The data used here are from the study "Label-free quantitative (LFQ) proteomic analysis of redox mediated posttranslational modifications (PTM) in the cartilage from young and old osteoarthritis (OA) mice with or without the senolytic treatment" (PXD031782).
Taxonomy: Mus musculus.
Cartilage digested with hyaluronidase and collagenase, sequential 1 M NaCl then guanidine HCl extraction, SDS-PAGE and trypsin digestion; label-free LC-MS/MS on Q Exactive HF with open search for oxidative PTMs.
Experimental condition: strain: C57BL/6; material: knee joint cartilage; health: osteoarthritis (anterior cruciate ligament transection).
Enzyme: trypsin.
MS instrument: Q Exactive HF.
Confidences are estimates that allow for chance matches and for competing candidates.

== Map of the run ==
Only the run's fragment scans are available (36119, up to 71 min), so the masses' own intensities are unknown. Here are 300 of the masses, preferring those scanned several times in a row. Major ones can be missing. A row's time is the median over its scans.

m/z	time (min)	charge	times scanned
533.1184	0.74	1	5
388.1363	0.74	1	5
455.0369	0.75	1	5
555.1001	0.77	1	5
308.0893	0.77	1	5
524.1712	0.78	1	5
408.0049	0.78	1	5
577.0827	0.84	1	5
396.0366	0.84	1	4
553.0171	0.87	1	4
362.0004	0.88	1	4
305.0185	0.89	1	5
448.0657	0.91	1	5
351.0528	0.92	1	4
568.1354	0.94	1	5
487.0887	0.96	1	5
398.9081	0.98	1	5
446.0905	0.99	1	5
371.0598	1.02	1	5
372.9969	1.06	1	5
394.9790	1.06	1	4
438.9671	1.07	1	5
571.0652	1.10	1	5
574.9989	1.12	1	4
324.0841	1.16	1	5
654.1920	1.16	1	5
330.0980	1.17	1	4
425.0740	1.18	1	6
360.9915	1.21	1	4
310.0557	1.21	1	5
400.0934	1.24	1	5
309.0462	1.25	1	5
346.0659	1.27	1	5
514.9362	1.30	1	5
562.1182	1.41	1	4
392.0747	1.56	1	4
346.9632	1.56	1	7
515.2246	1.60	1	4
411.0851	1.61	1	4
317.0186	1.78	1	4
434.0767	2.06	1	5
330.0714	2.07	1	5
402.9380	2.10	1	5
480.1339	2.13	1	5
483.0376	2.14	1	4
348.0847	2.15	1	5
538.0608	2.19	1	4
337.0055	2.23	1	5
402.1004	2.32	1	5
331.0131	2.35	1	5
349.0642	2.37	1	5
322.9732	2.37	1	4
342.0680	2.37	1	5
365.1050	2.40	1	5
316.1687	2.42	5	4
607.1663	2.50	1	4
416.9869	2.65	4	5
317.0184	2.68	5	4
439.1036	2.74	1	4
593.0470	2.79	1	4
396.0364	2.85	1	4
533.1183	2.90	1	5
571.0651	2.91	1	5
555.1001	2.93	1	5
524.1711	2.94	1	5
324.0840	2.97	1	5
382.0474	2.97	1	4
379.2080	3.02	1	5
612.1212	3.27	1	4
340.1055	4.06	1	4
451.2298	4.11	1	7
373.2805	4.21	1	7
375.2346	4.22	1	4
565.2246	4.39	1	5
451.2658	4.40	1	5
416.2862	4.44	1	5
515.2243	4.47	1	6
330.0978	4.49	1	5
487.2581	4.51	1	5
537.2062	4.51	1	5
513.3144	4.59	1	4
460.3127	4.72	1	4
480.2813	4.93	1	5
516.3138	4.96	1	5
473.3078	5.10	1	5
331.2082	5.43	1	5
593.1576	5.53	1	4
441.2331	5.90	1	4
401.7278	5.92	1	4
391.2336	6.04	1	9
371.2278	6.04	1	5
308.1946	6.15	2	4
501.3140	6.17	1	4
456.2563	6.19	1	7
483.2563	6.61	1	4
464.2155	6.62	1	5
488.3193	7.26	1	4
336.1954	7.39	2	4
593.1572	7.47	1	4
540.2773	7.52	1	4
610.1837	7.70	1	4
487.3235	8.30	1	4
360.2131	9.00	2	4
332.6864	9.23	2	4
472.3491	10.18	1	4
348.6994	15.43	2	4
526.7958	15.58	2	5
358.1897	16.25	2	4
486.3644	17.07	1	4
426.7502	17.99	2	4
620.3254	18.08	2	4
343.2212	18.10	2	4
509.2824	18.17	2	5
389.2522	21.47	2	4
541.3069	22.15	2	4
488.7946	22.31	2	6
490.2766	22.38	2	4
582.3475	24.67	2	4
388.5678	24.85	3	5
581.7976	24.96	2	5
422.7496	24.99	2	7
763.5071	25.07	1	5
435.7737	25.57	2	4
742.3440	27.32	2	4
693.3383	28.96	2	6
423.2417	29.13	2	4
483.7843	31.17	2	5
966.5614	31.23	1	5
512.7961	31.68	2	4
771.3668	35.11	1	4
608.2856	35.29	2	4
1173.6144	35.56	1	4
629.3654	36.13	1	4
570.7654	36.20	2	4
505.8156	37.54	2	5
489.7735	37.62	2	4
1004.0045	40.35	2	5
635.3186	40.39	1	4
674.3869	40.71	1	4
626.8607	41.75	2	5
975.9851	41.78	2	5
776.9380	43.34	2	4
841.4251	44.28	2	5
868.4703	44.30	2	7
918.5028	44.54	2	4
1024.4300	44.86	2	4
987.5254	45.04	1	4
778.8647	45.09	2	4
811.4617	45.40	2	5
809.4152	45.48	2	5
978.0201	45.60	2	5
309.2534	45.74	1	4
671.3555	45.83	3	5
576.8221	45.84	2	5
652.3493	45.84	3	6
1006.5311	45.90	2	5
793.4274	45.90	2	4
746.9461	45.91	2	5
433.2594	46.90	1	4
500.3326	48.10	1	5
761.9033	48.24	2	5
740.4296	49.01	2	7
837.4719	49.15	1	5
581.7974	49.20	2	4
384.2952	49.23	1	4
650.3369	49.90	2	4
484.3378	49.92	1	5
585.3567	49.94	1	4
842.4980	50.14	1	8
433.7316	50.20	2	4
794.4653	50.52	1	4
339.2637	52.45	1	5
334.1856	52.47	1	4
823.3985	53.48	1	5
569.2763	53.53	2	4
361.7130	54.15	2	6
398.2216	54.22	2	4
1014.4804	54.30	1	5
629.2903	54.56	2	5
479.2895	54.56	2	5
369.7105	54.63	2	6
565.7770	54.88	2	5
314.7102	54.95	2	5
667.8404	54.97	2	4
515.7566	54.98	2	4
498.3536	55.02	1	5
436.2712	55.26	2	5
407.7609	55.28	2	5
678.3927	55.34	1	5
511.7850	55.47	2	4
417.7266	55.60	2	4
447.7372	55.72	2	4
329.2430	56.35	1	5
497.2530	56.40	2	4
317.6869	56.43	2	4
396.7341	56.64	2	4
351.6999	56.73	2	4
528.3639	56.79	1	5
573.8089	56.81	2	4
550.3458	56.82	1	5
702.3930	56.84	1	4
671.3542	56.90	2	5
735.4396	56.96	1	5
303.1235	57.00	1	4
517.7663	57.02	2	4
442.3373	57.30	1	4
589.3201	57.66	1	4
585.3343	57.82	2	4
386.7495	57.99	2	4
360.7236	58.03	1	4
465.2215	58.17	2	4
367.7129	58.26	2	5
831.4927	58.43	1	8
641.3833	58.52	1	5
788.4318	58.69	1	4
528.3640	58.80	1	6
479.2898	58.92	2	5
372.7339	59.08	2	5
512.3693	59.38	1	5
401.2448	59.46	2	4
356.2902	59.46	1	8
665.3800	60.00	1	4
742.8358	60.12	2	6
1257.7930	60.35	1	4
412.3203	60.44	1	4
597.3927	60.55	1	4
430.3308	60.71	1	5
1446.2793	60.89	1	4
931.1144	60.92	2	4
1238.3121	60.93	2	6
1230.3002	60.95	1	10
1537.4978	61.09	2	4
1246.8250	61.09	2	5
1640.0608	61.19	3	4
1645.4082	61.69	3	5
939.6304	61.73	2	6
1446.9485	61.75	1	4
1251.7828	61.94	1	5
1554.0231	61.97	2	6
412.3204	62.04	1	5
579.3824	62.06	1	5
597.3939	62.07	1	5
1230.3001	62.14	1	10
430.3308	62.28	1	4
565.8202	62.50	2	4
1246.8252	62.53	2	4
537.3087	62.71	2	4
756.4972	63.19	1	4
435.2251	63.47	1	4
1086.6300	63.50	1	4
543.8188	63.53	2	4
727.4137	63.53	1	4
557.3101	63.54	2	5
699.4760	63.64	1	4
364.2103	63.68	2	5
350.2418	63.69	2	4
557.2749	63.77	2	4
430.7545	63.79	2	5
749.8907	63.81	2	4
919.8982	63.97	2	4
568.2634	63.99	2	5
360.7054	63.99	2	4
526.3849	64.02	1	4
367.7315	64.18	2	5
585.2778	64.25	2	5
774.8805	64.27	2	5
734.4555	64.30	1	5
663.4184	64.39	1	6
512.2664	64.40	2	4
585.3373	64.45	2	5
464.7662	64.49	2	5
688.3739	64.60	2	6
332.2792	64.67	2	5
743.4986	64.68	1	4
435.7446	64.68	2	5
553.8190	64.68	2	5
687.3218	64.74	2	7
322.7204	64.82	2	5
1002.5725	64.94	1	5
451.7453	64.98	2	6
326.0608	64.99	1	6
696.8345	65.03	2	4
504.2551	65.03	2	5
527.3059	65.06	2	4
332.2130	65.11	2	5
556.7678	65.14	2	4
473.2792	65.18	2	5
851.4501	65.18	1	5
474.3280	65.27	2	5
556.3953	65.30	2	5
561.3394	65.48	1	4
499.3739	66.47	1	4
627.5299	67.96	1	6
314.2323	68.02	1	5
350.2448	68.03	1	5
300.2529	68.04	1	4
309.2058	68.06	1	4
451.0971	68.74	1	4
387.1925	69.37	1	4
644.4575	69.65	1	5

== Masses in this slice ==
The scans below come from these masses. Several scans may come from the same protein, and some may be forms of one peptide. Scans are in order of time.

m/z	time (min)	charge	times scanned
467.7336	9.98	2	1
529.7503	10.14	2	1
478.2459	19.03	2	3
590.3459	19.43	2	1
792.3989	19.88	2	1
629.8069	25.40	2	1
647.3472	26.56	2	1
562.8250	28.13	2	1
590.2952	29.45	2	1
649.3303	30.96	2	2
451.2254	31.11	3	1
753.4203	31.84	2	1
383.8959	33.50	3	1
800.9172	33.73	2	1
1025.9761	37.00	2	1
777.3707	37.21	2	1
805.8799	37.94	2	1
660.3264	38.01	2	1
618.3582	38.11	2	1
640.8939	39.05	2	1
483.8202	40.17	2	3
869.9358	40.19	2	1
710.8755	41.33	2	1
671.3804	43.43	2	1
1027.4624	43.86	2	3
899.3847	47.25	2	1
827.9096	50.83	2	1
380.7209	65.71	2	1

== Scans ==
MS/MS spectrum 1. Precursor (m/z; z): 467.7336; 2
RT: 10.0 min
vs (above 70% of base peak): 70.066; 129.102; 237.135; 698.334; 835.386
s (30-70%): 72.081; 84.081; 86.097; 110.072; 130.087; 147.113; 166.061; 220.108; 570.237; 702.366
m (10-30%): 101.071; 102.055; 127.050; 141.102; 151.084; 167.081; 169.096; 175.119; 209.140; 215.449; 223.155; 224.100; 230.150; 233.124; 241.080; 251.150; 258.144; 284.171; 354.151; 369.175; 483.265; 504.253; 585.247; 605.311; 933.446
Ion assignments: {"y1+": 147.11, "y5+": 585.25, "y6+": 698.33, "y7+": 835.39, "b2+": 237.14, "y1-H2O+": 129.10, "y1-NH3+": 130.09, "y2-H2O+": 258.14, "a2+": 209.14, "internal HL-CO": 223.16, "internal HL": 251.15, "Imm-V": 72.08, "Imm-K-NH3": 84.08, "Imm-L/I": 86.10, "Imm-E": 102.06, "Imm-H": 110.07}
Proposed peptide: VHLTDAEK and a sodium ion in place of a proton (+21.982 Da), position not fixed by the fragments, probability 90%

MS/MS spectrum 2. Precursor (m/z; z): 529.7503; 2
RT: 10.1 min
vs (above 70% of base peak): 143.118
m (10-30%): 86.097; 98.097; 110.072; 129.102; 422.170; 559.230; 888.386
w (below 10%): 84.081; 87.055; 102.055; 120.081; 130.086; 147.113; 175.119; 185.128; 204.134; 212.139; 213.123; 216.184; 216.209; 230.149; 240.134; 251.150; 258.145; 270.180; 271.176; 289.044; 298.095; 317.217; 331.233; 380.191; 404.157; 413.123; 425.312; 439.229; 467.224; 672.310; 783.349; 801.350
Ion assignments: {"y1+": 147.11, "y3+": 422.17, "y4+": 559.23, "y5+": 672.31, "y6+": 801.35, "y7+": 888.39, "b2+": 258.15, "y1-H2O+": 129.10, "y1-NH3+": 130.09, "y3-H2O+": 404.16, "y6-H2O+": 783.35, "b2-H2O+": 240.13, "a1+": 143.12, "a2+": 230.15, "internal LH": 251.15, "internal HC[Carbamidomethyl]": 298.10, "internal ELH": 380.19, "internal HC[Carbamidomethyl]D": 413.12, "internal SELH": 467.22, "Imm-K-NH3": 84.08, "Imm-L/I": 86.10, "Imm-E": 102.06, "Imm-H": 110.07}
Proposed peptide: [Carbamidomethyl]-LSELHC[Carbamidomethyl]DK, probability 90%

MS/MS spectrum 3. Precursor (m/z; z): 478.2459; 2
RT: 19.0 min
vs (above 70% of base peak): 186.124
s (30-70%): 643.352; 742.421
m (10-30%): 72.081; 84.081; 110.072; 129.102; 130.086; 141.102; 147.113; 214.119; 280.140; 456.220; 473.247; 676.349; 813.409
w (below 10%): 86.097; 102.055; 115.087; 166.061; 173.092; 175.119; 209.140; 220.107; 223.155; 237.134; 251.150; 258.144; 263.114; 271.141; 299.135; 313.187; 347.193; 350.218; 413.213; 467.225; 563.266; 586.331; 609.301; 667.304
Ion assignments: {"y1+": 147.11, "y3+": 347.19, "y5+": 563.27, "y6+": 676.35, "y7+": 813.41, "b2+": 280.14, "b5+": 609.30, "y1-H2O+": 129.10, "y1-NH3+": 130.09, "y2-H2O+": 258.14, "a1+": 115.09, "internal HLTD": 467.23, "Imm-V": 72.08, "Imm-K-NH3": 84.08, "Imm-L/I": 86.10, "Imm-E": 102.06, "Imm-H": 110.07}
Proposed peptide: [Carbamyl]-VHLTDAEK, probability 90%

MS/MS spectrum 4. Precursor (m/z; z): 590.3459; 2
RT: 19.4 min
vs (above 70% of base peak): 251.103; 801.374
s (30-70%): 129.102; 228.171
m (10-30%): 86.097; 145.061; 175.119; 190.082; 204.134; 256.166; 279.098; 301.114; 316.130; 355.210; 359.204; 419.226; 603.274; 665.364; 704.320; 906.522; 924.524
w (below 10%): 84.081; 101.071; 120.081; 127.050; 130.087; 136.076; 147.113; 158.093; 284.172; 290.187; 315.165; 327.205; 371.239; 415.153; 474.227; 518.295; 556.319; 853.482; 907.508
Ion assignments: {"y1+": 147.11, "y2+": 284.17, "y9+": 853.48, "y10+": 924.52, "b2+": 256.17, "b3+": 327.21, "y1-NH3+": 130.09, "y10-H2O+": 906.52, "y10-NH3+": 907.51, "a1+": 129.10, "a2+": 228.17, "Imm-K-NH3": 84.08, "Imm-L/I": 86.10}
Proposed peptide: [Carbamidomethyl]-VVAGVATALGHK, probability 35%

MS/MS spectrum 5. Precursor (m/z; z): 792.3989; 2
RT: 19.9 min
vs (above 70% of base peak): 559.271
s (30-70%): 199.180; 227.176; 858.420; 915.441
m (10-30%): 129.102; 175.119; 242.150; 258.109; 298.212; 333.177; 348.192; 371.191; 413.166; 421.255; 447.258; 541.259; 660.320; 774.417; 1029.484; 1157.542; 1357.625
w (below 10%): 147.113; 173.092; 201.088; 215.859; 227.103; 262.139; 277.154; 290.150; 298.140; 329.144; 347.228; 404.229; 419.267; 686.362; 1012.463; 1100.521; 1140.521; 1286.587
Ion assignments: {"y1+": 147.11, "y2+": 262.14, "y3+": 333.18, "y5+": 559.27, "y6+": 660.32, "y8+": 858.42, "y9+": 915.44, "y10+": 1029.48, "y11+": 1100.52, "y12+": 1157.54, "y13+": 1286.59, "y14+": 1357.63, "b2+": 227.18, "b3+": 298.21, "y1-H2O+": 129.10, "y5-H2O+": 541.26, "y10-NH3+": 1012.46, "y12-NH3+": 1140.52, "a2+": 199.18, "internal AE-CO": 173.09, "internal AE": 201.09, "internal PE": 227.10, "internal AEG": 258.11, "internal PEA": 298.14, "internal AEGA": 329.14, "internal IAEG": 371.19, "internal PEAD": 413.17}
Proposed peptide: IIAEGANGPTTPEADK, probability 99%

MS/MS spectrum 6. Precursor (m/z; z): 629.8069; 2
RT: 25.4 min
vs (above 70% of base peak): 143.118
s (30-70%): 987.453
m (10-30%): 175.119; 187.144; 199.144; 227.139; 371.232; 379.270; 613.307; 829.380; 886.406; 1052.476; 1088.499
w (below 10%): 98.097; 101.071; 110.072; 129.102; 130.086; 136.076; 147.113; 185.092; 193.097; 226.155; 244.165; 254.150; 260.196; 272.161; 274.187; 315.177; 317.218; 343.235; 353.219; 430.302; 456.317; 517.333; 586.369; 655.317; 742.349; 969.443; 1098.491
Ion assignments: none
Proposed peptide: no reliable match

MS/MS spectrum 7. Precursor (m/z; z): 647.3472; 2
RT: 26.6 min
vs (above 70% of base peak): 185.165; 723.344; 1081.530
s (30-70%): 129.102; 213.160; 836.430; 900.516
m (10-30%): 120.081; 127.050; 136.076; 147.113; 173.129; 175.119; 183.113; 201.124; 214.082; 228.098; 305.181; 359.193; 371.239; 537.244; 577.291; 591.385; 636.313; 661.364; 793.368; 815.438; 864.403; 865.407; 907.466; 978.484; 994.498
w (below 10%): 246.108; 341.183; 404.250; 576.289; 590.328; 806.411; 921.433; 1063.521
Ion assignments: {"y1+": 175.12, "y4+": 537.24, "y5+": 636.31, "y6+": 723.34, "y7+": 836.43, "y8+": 907.47, "y9+": 994.50, "y10+": 1081.53, "b2+": 213.16, "y10-H2O+": 1063.52, "a2+": 185.17, "internal IS-CO": 173.13, "internal IS-H2O": 183.11, "internal IS": 201.12, "internal SSA-H2O": 228.10, "internal SSA": 246.11, "internal SSAI": 359.19}
Proposed peptide: LVSSAISVTTC[Carbamidomethyl]R, probability 99%

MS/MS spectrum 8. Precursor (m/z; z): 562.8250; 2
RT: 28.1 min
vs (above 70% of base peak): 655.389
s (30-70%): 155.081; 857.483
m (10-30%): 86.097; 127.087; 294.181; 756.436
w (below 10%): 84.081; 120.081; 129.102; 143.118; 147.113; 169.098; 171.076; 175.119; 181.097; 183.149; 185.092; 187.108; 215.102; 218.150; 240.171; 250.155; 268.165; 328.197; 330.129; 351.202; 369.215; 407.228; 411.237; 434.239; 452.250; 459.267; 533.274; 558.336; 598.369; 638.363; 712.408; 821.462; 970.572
Ion assignments: none
Proposed peptide: not identified

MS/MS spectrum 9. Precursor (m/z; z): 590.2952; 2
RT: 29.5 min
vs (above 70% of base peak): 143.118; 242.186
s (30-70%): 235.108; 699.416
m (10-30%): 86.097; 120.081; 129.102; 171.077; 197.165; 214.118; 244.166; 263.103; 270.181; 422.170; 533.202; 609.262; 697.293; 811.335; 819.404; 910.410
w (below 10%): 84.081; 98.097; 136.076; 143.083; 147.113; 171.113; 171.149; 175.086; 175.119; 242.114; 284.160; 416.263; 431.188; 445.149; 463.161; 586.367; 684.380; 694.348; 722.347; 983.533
Ion assignments: {"y1+": 147.11, "y3+": 422.17, "y5+": 697.29, "y6+": 811.34, "y7+": 910.41, "b1+": 171.11, "b2+": 270.18, "y1-H2O+": 129.10, "y4-NH3+": 533.20, "a1+": 143.12, "a2+": 242.19, "internal VN": 214.12, "Imm-K-NH3": 84.08, "Imm-L/I": 86.10, "Imm-F": 120.08}
Proposed peptide: [Carbamidomethyl]-LVVNFQC[Carbamidomethyl]DK, probability 85%

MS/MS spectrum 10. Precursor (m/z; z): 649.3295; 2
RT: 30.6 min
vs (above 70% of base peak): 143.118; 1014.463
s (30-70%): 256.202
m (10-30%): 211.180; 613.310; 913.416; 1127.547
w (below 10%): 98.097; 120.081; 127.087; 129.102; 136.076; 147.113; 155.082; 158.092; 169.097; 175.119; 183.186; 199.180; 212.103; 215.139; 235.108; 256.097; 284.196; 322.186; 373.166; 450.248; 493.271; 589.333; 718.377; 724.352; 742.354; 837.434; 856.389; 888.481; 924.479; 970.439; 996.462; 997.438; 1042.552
Ion assignments: {"y1+": 175.12, "y2+": 322.19, "y3+": 450.25, "y4+": 613.31, "y5+": 742.35, "y6+": 856.39, "y7+": 913.42, "y8+": 1014.46, "y9+": 1127.55, "b2+": 284.20, "y1-NH3+": 158.09, "y8-H2O+": 996.46, "y8-NH3+": 997.44, "a1+": 143.12, "a2+": 256.20, "internal IT": 215.14, "Imm-F": 120.08, "Imm-Y": 136.08}
Proposed peptide: [Carbamidomethyl]-LITGNEYQFR, probability 85%

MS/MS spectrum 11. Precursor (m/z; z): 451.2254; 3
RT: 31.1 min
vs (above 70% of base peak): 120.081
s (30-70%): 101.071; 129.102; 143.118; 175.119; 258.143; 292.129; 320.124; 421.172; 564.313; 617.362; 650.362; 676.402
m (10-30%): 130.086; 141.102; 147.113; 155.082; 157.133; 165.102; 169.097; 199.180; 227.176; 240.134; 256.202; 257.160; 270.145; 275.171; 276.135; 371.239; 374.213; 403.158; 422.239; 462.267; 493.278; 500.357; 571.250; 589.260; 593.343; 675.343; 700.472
Ion assignments: {"y1+": 147.11, "y2+": 275.17, "y3+": 422.24, "y4+": 493.28, "y5+": 564.31, "b2+": 320.12, "b3+": 421.17, "b5+": 589.26, "y1-H2O+": 129.10, "y1-NH3+": 130.09, "y2-H2O+": 257.16, "y2-NH3+": 258.14, "y6-NH3+": 675.34, "b3-H2O+": 403.16, "b5-H2O+": 571.25, "a2+": 292.13, "internal PA-CO": 141.10, "internal PA": 169.10, "internal PAA": 240.13, "internal TPA": 270.15, "internal FQ": 276.14, "Imm-Q": 101.07, "Imm-F": 120.08}
Proposed peptide: [Carbamidomethyl]-DFTPAAQAAFQK, probability 70%

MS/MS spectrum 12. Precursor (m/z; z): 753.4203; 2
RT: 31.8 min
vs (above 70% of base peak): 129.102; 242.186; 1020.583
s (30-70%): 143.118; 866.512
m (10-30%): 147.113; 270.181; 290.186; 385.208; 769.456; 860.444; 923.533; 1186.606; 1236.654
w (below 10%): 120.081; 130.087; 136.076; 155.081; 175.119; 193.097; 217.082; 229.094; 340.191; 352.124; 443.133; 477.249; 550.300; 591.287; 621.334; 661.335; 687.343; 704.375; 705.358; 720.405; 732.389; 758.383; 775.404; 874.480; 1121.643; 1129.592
Ion assignments: {"y1+": 147.11, "y7+": 769.46, "y8+": 866.51, "y9+": 923.53, "y10+": 1020.58, "y12+": 1236.65, "b2+": 270.18, "b3+": 385.21, "y1-NH3+": 130.09, "a1+": 129.10, "a2+": 242.19, "internal PG": 155.08, "internal DT": 217.08, "internal PGPPQ": 477.25, "internal PPQNL": 550.30, "internal PGPPQN": 591.29, "internal PPQNLA": 621.33}
Proposed peptide: [Carbamidomethyl]-VLDTPGPPQNLAVK, probability 65%

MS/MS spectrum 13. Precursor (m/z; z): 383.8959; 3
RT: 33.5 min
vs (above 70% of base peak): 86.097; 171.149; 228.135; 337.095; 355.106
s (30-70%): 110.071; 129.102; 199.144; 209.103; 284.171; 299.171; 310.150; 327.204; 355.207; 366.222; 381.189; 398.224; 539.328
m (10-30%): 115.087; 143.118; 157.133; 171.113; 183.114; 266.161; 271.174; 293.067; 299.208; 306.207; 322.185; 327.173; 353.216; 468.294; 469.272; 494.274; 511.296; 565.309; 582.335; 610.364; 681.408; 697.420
Ion assignments: none
Proposed peptide: none found

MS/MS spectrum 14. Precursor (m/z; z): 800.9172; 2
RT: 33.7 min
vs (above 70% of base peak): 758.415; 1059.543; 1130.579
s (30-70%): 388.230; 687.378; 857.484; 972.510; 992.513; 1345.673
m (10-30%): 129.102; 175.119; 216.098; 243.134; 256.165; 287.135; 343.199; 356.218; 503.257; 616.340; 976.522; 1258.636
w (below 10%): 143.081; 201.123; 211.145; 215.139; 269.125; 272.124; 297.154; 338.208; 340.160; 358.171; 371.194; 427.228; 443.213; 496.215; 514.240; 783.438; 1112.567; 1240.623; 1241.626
Ion assignments: none
Proposed peptide: no peptide assigned

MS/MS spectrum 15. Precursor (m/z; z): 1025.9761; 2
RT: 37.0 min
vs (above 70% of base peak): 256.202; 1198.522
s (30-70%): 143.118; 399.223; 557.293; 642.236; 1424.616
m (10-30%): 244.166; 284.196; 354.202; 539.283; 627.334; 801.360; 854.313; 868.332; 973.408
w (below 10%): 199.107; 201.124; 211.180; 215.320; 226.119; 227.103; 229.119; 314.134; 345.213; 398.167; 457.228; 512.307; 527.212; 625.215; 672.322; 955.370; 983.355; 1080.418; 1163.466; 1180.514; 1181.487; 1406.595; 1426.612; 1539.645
Ion assignments: {"y2+": 244.17, "y3+": 345.21, "y5+": 557.29, "y6+": 672.32, "y7+": 801.36, "y9+": 973.41, "y11+": 1198.52, "y13+": 1424.62, "y14+": 1539.65, "b2+": 284.20, "b3+": 399.22, "b4+": 512.31, "b5+": 627.33, "y5-H2O+": 539.28, "y11-H2O+": 1180.51, "y11-NH3+": 1181.49, "y13-H2O+": 1406.60, "a1+": 143.12, "a2+": 256.20, "internal TP": 199.11, "internal LD-CO": 201.12, "internal PQ": 226.12, "internal PE": 227.10, "internal LD": 229.12, "internal PDT": 314.13, "internal PQGD": 398.17, "internal LDLD": 457.23, "internal PQGDE": 527.21, "internal PQGDED": 642.24}
Proposed peptide: [Carbamidomethyl]-LLDLDPEPQGDEDPDTPK, probability 75%

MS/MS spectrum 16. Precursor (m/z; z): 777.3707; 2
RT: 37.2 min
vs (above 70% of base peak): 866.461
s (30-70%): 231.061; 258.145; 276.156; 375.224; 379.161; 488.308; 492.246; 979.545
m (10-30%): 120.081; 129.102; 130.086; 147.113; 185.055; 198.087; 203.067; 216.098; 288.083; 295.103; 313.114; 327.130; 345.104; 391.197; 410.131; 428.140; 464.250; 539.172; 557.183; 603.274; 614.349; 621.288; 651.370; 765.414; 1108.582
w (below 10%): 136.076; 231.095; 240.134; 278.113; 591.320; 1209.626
Ion assignments: {"y1+": 147.11, "y2+": 276.16, "y3+": 375.22, "y4+": 488.31, "y5+": 651.37, "y6+": 765.41, "y7+": 866.46, "y8+": 979.55, "y9+": 1108.58, "y10+": 1209.63, "b2+": 231.06, "b3+": 288.08, "b4+": 345.10, "y1-H2O+": 129.10, "y1-NH3+": 130.09, "y2-H2O+": 258.15, "b5-H2O+": 428.14, "b6-H2O+": 557.18, "a2+": 203.07, "internal TN-H2O": 198.09, "internal TN": 216.10, "internal NY": 278.11, "internal TNY": 379.16, "internal NYI": 391.20, "internal ITNY": 492.25, "Imm-Y": 136.08}
Proposed peptide: DDGGTEITNYIVEK, probability 99%

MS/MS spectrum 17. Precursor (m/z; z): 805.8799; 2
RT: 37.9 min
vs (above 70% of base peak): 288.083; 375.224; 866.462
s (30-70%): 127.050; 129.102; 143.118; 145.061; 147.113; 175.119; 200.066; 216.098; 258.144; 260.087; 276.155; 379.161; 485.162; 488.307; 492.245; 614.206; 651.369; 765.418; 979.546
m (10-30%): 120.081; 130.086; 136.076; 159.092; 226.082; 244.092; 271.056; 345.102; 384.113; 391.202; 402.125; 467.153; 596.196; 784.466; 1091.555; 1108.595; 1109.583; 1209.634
Relative to scan 16, this peptide measures about 57.02 Da heavier. Recurring here: scan 16's y3+, y4+, y5+, y6+, y7+, y8+, y9+ and y10+. Moved by the same mass: that scan's b2+ to 288.08, b3+ to 345.10, b4+ to 402.13.
Ion assignments: {"y1+": 147.11, "y2+": 276.16, "y3+": 375.22, "y4+": 488.31, "y5+": 651.37, "y6+": 765.42, "y7+": 866.46, "y8+": 979.55, "y9+": 1108.60, "y10+": 1209.63, "b2+": 288.08, "b3+": 345.10, "b4+": 402.13, "y1-H2O+": 129.10, "y1-NH3+": 130.09, "y2-H2O+": 258.14, "y9-NH3+": 1091.56, "b4-H2O+": 384.11, "b5-H2O+": 485.16, "b6-H2O+": 614.21, "a1+": 145.06, "a2+": 260.09, "internal TN": 216.10, "internal TNY": 379.16, "internal ITNY": 492.25, "Imm-Y": 136.08}
Proposed peptide: [Carbamidomethyl]-DDGGTEITNYIVEK, probability 70%

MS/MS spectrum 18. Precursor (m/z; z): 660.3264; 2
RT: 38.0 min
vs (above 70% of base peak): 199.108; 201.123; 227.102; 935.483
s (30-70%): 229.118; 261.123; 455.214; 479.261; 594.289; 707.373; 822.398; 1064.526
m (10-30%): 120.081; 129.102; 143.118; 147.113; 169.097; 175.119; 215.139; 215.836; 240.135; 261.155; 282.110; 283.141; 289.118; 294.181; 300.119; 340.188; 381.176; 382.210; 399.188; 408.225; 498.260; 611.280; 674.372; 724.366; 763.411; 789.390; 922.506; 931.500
Ion assignments: {"y1+": 147.11, "y2+": 294.18, "y3+": 408.23, "y4+": 479.26, "y5+": 594.29, "y6+": 707.37, "y7+": 822.40, "y8+": 935.48, "y9+": 1064.53, "b5+": 498.26, "y1-H2O+": 129.10, "internal PEL": 340.19, "internal PELD": 455.21, "Imm-F": 120.08}
Proposed peptide: SAPELDIDANFK, probability 99%

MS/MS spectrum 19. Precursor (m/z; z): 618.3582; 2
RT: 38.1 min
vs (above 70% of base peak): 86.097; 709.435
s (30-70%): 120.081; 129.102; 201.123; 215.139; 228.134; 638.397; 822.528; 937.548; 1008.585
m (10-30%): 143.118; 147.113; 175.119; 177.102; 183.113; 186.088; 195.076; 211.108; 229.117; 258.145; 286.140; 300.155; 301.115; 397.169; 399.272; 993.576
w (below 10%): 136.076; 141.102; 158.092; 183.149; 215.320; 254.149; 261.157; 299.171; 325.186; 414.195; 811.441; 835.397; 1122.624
Ion assignments: {"y2+": 215.14, "y6+": 638.40, "y7+": 709.44, "y9+": 937.55, "y10+": 1008.59, "y11+": 1122.62, "b2+": 228.13, "b3+": 299.17, "b4+": 414.20, "b8+": 811.44, "b2-NH3+": 211.11, "b4-NH3+": 397.17, "internal NA-CO": 158.09, "internal NA": 186.09, "internal DI-CO": 201.12, "internal DI": 229.12, "internal ADI": 300.16, "internal NAD": 301.12, "Imm-L/I": 86.10}
Proposed peptide: INADIAGRPLPV, probability 99%

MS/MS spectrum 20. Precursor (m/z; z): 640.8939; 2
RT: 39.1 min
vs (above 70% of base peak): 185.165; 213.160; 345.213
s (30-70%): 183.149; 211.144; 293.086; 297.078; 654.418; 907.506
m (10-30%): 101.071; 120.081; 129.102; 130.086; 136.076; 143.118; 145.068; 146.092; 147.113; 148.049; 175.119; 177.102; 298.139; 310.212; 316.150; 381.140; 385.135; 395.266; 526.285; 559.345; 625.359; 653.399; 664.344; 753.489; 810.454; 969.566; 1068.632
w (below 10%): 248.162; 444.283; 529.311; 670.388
Ion assignments: {"y1+": 147.11, "y2+": 248.16, "y3+": 345.21, "y4+": 444.28, "y6+": 654.42, "y7+": 753.49, "y9+": 969.57, "y10+": 1068.63, "b2+": 213.16, "y1-H2O+": 129.10, "y1-NH3+": 130.09, "a2+": 185.17, "internal PL-CO": 183.15, "internal PL": 211.14, "internal VSE-H2O": 298.14, "internal VPL": 310.21, "internal VSE": 316.15}
Proposed peptide: VLVSEVPLVPTK, probability 99%

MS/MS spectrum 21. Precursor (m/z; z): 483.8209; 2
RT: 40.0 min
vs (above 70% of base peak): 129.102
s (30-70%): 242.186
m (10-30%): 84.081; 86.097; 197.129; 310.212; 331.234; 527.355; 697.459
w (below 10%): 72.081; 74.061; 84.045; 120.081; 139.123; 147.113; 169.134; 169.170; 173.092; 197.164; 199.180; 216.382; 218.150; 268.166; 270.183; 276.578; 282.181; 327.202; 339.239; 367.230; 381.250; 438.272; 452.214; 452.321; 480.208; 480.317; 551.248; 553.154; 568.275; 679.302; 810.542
Ion assignments: {"y1+": 147.11, "y2+": 218.15, "y3+": 331.23, "y5+": 527.36, "y7+": 697.46, "y8+": 810.54, "b2+": 270.18, "b3+": 327.20, "a1+": 129.10, "a2+": 242.19, "internal PV-CO": 169.13, "internal PV": 197.13, "internal GIP": 268.17, "internal IPV": 310.21, "internal LGIP": 381.25, "Imm-V": 72.08, "Imm-K-NH3": 84.08, "Imm-L/I": 86.10}
Proposed peptide: [Carbamidomethyl]-VLGIPVIAK, probability 90%

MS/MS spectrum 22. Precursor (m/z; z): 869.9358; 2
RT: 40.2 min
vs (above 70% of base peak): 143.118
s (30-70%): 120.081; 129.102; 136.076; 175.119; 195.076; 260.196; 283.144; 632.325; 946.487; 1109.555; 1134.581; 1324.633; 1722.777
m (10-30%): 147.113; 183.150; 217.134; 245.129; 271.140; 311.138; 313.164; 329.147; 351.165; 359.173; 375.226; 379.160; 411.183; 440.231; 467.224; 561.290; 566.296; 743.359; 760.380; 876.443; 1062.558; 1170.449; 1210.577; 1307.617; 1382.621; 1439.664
Ion assignments: {"y1+": 147.11, "y2+": 260.20, "y3+": 375.23, "y5+": 561.29, "y6+": 632.33, "y7+": 760.38, "y9+": 946.49, "y10+": 1109.56, "y11+": 1210.58, "y12+": 1324.63, "y1-H2O+": 129.10, "y7-NH3+": 743.36, "y12-NH3+": 1307.62, "a1+": 143.12, "internal PF-CO": 217.13, "internal PF": 245.13, "internal PFN": 359.17, "internal NTY": 379.16, "Imm-F": 120.08, "Imm-Y": 136.08}
Proposed peptide: [Carbamidomethyl]-LPFNTYSVQAGEDLK, probability 75%

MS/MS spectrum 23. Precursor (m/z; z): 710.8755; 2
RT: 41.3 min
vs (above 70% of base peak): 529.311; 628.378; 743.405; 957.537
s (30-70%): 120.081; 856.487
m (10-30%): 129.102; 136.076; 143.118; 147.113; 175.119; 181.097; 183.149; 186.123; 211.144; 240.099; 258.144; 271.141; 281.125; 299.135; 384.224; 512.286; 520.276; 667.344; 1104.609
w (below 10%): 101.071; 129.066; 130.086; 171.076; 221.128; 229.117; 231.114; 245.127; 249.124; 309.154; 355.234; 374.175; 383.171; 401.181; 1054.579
Ion assignments: {"y1+": 175.12, "y5+": 529.31, "y6+": 628.38, "y7+": 743.41, "y8+": 856.49, "y9+": 957.54, "y10+": 1104.61, "b2+": 129.07, "y5-NH3+": 512.29, "b4-H2O+": 299.14, "a2+": 101.07, "internal PI-CO": 183.15, "internal PI": 211.14, "internal TF-CO": 221.13, "internal ID": 229.12, "internal TF-H2O": 231.11, "internal TF": 249.12, "internal ISG": 258.14, "Imm-F": 120.08}
Proposed peptide: AGSTFTIDVPISGR, probability 99%

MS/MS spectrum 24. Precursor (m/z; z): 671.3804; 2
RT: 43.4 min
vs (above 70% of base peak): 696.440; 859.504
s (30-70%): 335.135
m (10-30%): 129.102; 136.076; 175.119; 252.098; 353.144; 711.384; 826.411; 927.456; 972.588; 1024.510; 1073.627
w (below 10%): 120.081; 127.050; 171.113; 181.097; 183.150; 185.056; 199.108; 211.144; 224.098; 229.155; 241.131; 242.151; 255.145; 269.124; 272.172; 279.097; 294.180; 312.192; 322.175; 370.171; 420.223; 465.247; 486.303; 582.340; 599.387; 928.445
Ion assignments: {"y1+": 175.12, "y2+": 272.17, "y4+": 486.30, "y5+": 599.39, "y6+": 696.44, "y7+": 859.50, "y8+": 972.59, "y9+": 1073.63, "b2+": 269.12, "b3+": 370.17, "y2-NH3+": 255.15, "b2-NH3+": 252.10, "b3-NH3+": 353.14, "b4-H2O+": 465.25, "a2+": 241.13, "internal PT-CO": 171.11, "internal PT-H2O": 181.10, "internal PL-CO": 183.15, "internal PT": 199.11, "internal PL": 211.14, "internal PTI-H2O": 294.18, "internal PTI": 312.19, "Imm-Y": 136.08}
Proposed peptide: [Carbamidomethyl]-NPTIYPLTLPR, probability 65%

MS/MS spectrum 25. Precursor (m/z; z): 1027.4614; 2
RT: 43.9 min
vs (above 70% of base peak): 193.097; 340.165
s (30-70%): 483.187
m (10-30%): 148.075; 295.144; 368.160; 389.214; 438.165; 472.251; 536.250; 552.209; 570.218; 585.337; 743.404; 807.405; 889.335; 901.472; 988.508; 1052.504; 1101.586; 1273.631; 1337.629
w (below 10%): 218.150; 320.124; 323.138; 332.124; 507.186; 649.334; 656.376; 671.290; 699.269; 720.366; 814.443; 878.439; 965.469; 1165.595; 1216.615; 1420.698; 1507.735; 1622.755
Ion assignments: {"y2+": 218.15, "y4+": 389.21, "y5+": 536.25, "y6+": 649.33, "y7+": 720.37, "y8+": 807.41, "y9+": 878.44, "y10+": 965.47, "y11+": 1052.50, "y12+": 1165.60, "y14+": 1337.63, "b2+": 368.16, "b3+": 483.19, "b4+": 570.22, "b7+": 889.34, "y5-CH4SO+": 472.25, "y6-CH4SO+": 585.34, "y7-CH4SO+": 656.38, "y8-CH4SO+": 743.40, "y9-CH4SO+": 814.44, "y10-CH4SO+": 901.47, "y11-CH4SO+": 988.51, "y12-CH4SO+": 1101.59, "y13-CH4SO+": 1216.62, "y14-CH4SO+": 1273.63, "y15-CH4SO+": 1420.70, "y16-CH4SO+": 1507.74, "y17-CH4SO+": 1622.76, "b4-H2O+": 552.21, "b5-H2O+": 699.27, "a1+": 193.10, "a2+": 340.17, "internal FGD": 320.12}
Proposed peptide: [Carbamidomethyl]-YFDSFGDLSSASAIM[Oxidation]GNAK, probability 75%

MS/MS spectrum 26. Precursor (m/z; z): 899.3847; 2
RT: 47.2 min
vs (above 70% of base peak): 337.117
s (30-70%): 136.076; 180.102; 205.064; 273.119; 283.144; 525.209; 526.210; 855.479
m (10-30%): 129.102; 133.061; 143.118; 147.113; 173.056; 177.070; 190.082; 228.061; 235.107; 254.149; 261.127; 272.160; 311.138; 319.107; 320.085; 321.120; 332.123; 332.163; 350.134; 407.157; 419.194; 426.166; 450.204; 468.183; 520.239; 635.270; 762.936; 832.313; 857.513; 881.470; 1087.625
Ion assignments: {"y1+": 133.06, "y2+": 190.08, "y3+": 337.12, "y4+": 450.20, "b2+": 311.14, "b3+": 426.17, "b7+": 832.31, "y2-NH3+": 173.06, "y3-CH4SO+": 273.12, "y3-H2O+": 319.11, "a2+": 283.14, "internal SAI-H2O": 254.15, "internal SAI": 272.16, "internal FDS-H2O": 332.12, "internal AIM[Oxidation]": 332.16, "internal FDS": 350.13, "internal DSFG": 407.16, "internal SAIM[Oxidation]": 419.19, "Imm-Y": 136.08}
Proposed peptide: YFDSFGDLSSASAIM[Oxidation]GN, probability 90%

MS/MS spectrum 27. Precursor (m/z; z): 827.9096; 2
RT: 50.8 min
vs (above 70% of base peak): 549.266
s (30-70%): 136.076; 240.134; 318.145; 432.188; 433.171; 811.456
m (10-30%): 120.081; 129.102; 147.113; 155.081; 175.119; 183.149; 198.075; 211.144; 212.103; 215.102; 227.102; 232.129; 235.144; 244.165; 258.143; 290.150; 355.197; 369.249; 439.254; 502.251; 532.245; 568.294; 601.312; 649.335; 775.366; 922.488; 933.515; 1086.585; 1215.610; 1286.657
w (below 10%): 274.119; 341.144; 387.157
Ion assignments: {"y2+": 232.13, "y5+": 549.27, "y7+": 775.37, "y2-NH3+": 215.10, "y5-NH3+": 532.25, "b6-H2O+": 649.34, "a2+": 235.14, "internal PGY": 318.15, "internal NPE": 341.14, "internal PGYN": 432.19, "Imm-F": 120.08, "Imm-Y": 136.08}
Proposed peptide: VYGSFLVNPEPGYNV, probability 60%

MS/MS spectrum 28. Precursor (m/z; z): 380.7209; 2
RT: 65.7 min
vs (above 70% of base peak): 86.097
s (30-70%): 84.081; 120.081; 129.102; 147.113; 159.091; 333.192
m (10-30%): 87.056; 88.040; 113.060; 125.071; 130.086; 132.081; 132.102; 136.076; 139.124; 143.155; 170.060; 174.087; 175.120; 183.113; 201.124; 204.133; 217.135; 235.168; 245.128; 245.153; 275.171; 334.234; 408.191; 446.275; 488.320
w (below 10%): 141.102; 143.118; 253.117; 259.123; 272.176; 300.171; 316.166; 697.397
Ion assignments: none
Proposed peptide: no peptide assigned

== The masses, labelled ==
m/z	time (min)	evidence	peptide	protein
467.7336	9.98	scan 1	VHLTDAEK, carrying a sodium ion in place of a proton (+21.982 Da) at an undetermined site	Hbb-b1 (or a close relative)
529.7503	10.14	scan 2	[Carbamidomethyl]-LSELHC[Carbamidomethyl]DK	Hbb-b1 (or a close relative)
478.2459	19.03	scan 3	[Carbamyl]-VHLTDAEK	Hbb-b1 (or a close relative)
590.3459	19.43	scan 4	[Carbamidomethyl]-VVAGVATALGHK (only a guess)	a variant or close relative of Hbb-b1, if the peptide is right
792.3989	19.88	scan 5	IIAEGANGPTTPEADK	Glud1
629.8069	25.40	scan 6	unknown	-
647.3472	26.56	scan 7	LVSSAISVTTC[Carbamidomethyl]R	Ttn
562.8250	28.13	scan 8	unknown	-
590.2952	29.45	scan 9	[Carbamidomethyl]-LVVNFQC[Carbamidomethyl]DK	Tgm2
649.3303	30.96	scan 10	[Carbamidomethyl]-LITGNEYQFR	Ttn
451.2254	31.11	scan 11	[Carbamidomethyl]-DFTPAAQAAFQK (uncertain)	Hbb-b1 (or a close relative), if the peptide is right
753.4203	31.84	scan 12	[Carbamidomethyl]-VLDTPGPPQNLAVK (uncertain)	Ttn, if the peptide is right
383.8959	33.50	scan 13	unknown	-
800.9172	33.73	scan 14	unknown	-
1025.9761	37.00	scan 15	[Carbamidomethyl]-LLDLDPEPQGDEDPDTPK (uncertain)	Camp, if the peptide is right
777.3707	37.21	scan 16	DDGGTEITNYIVEK	Ttn
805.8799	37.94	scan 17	[Carbamidomethyl]-DDGGTEITNYIVEK (uncertain)	Ttn, if the peptide is right
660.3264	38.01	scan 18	SAPELDIDANFK	Ttn
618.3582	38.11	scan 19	INADIAGRPLPV	Ttn
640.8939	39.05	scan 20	VLVSEVPLVPTK	Ttn
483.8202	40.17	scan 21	[Carbamidomethyl]-VLGIPVIAK	Ttn
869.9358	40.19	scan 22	[Carbamidomethyl]-LPFNTYSVQAGEDLK (uncertain)	Ttn, if the peptide is right
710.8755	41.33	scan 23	AGSTFTIDVPISGR	Ttn
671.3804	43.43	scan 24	[Carbamidomethyl]-NPTIYPLTLPR (uncertain)	Ig-like domain-containing protein (Q9DCD9), if the peptide is right
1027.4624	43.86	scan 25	[Carbamidomethyl]-YFDSFGDLSSASAIM[Oxidation]GNAK (uncertain)	Hbb-b1 (or a close relative), if the peptide is right
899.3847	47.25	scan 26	YFDSFGDLSSASAIM[Oxidation]GN	Hbb-b1 (or a close relative)
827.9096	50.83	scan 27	VYGSFLVNPEPGYNV (uncertain)	Arpc2, if the peptide is right
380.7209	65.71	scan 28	unknown	-

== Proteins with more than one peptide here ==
- Scans 1, 2, 3 and 26: 3 peptides of Hemoglobin subunit beta-1 (Hbb-b1, P02088). These scans cover residues 2-9, 42-58 and 89-96 of its 147 residues. Each could also come from a close relative. Scans 4, 11 and 25 may belong here too.
- Scans 7, 10, 16, 18, 19, 20, 21 and 23: 8 peptides of Titin (Ttn, A2ASS6). These scans cover residues 26087-26095, 27598-27609, 29905-29914, 30142-30153, 30450-30463, 30556-30569, 31418-31429 and 32562-32573 of its 35213 residues. Scans 12, 17 and 22 may belong here too.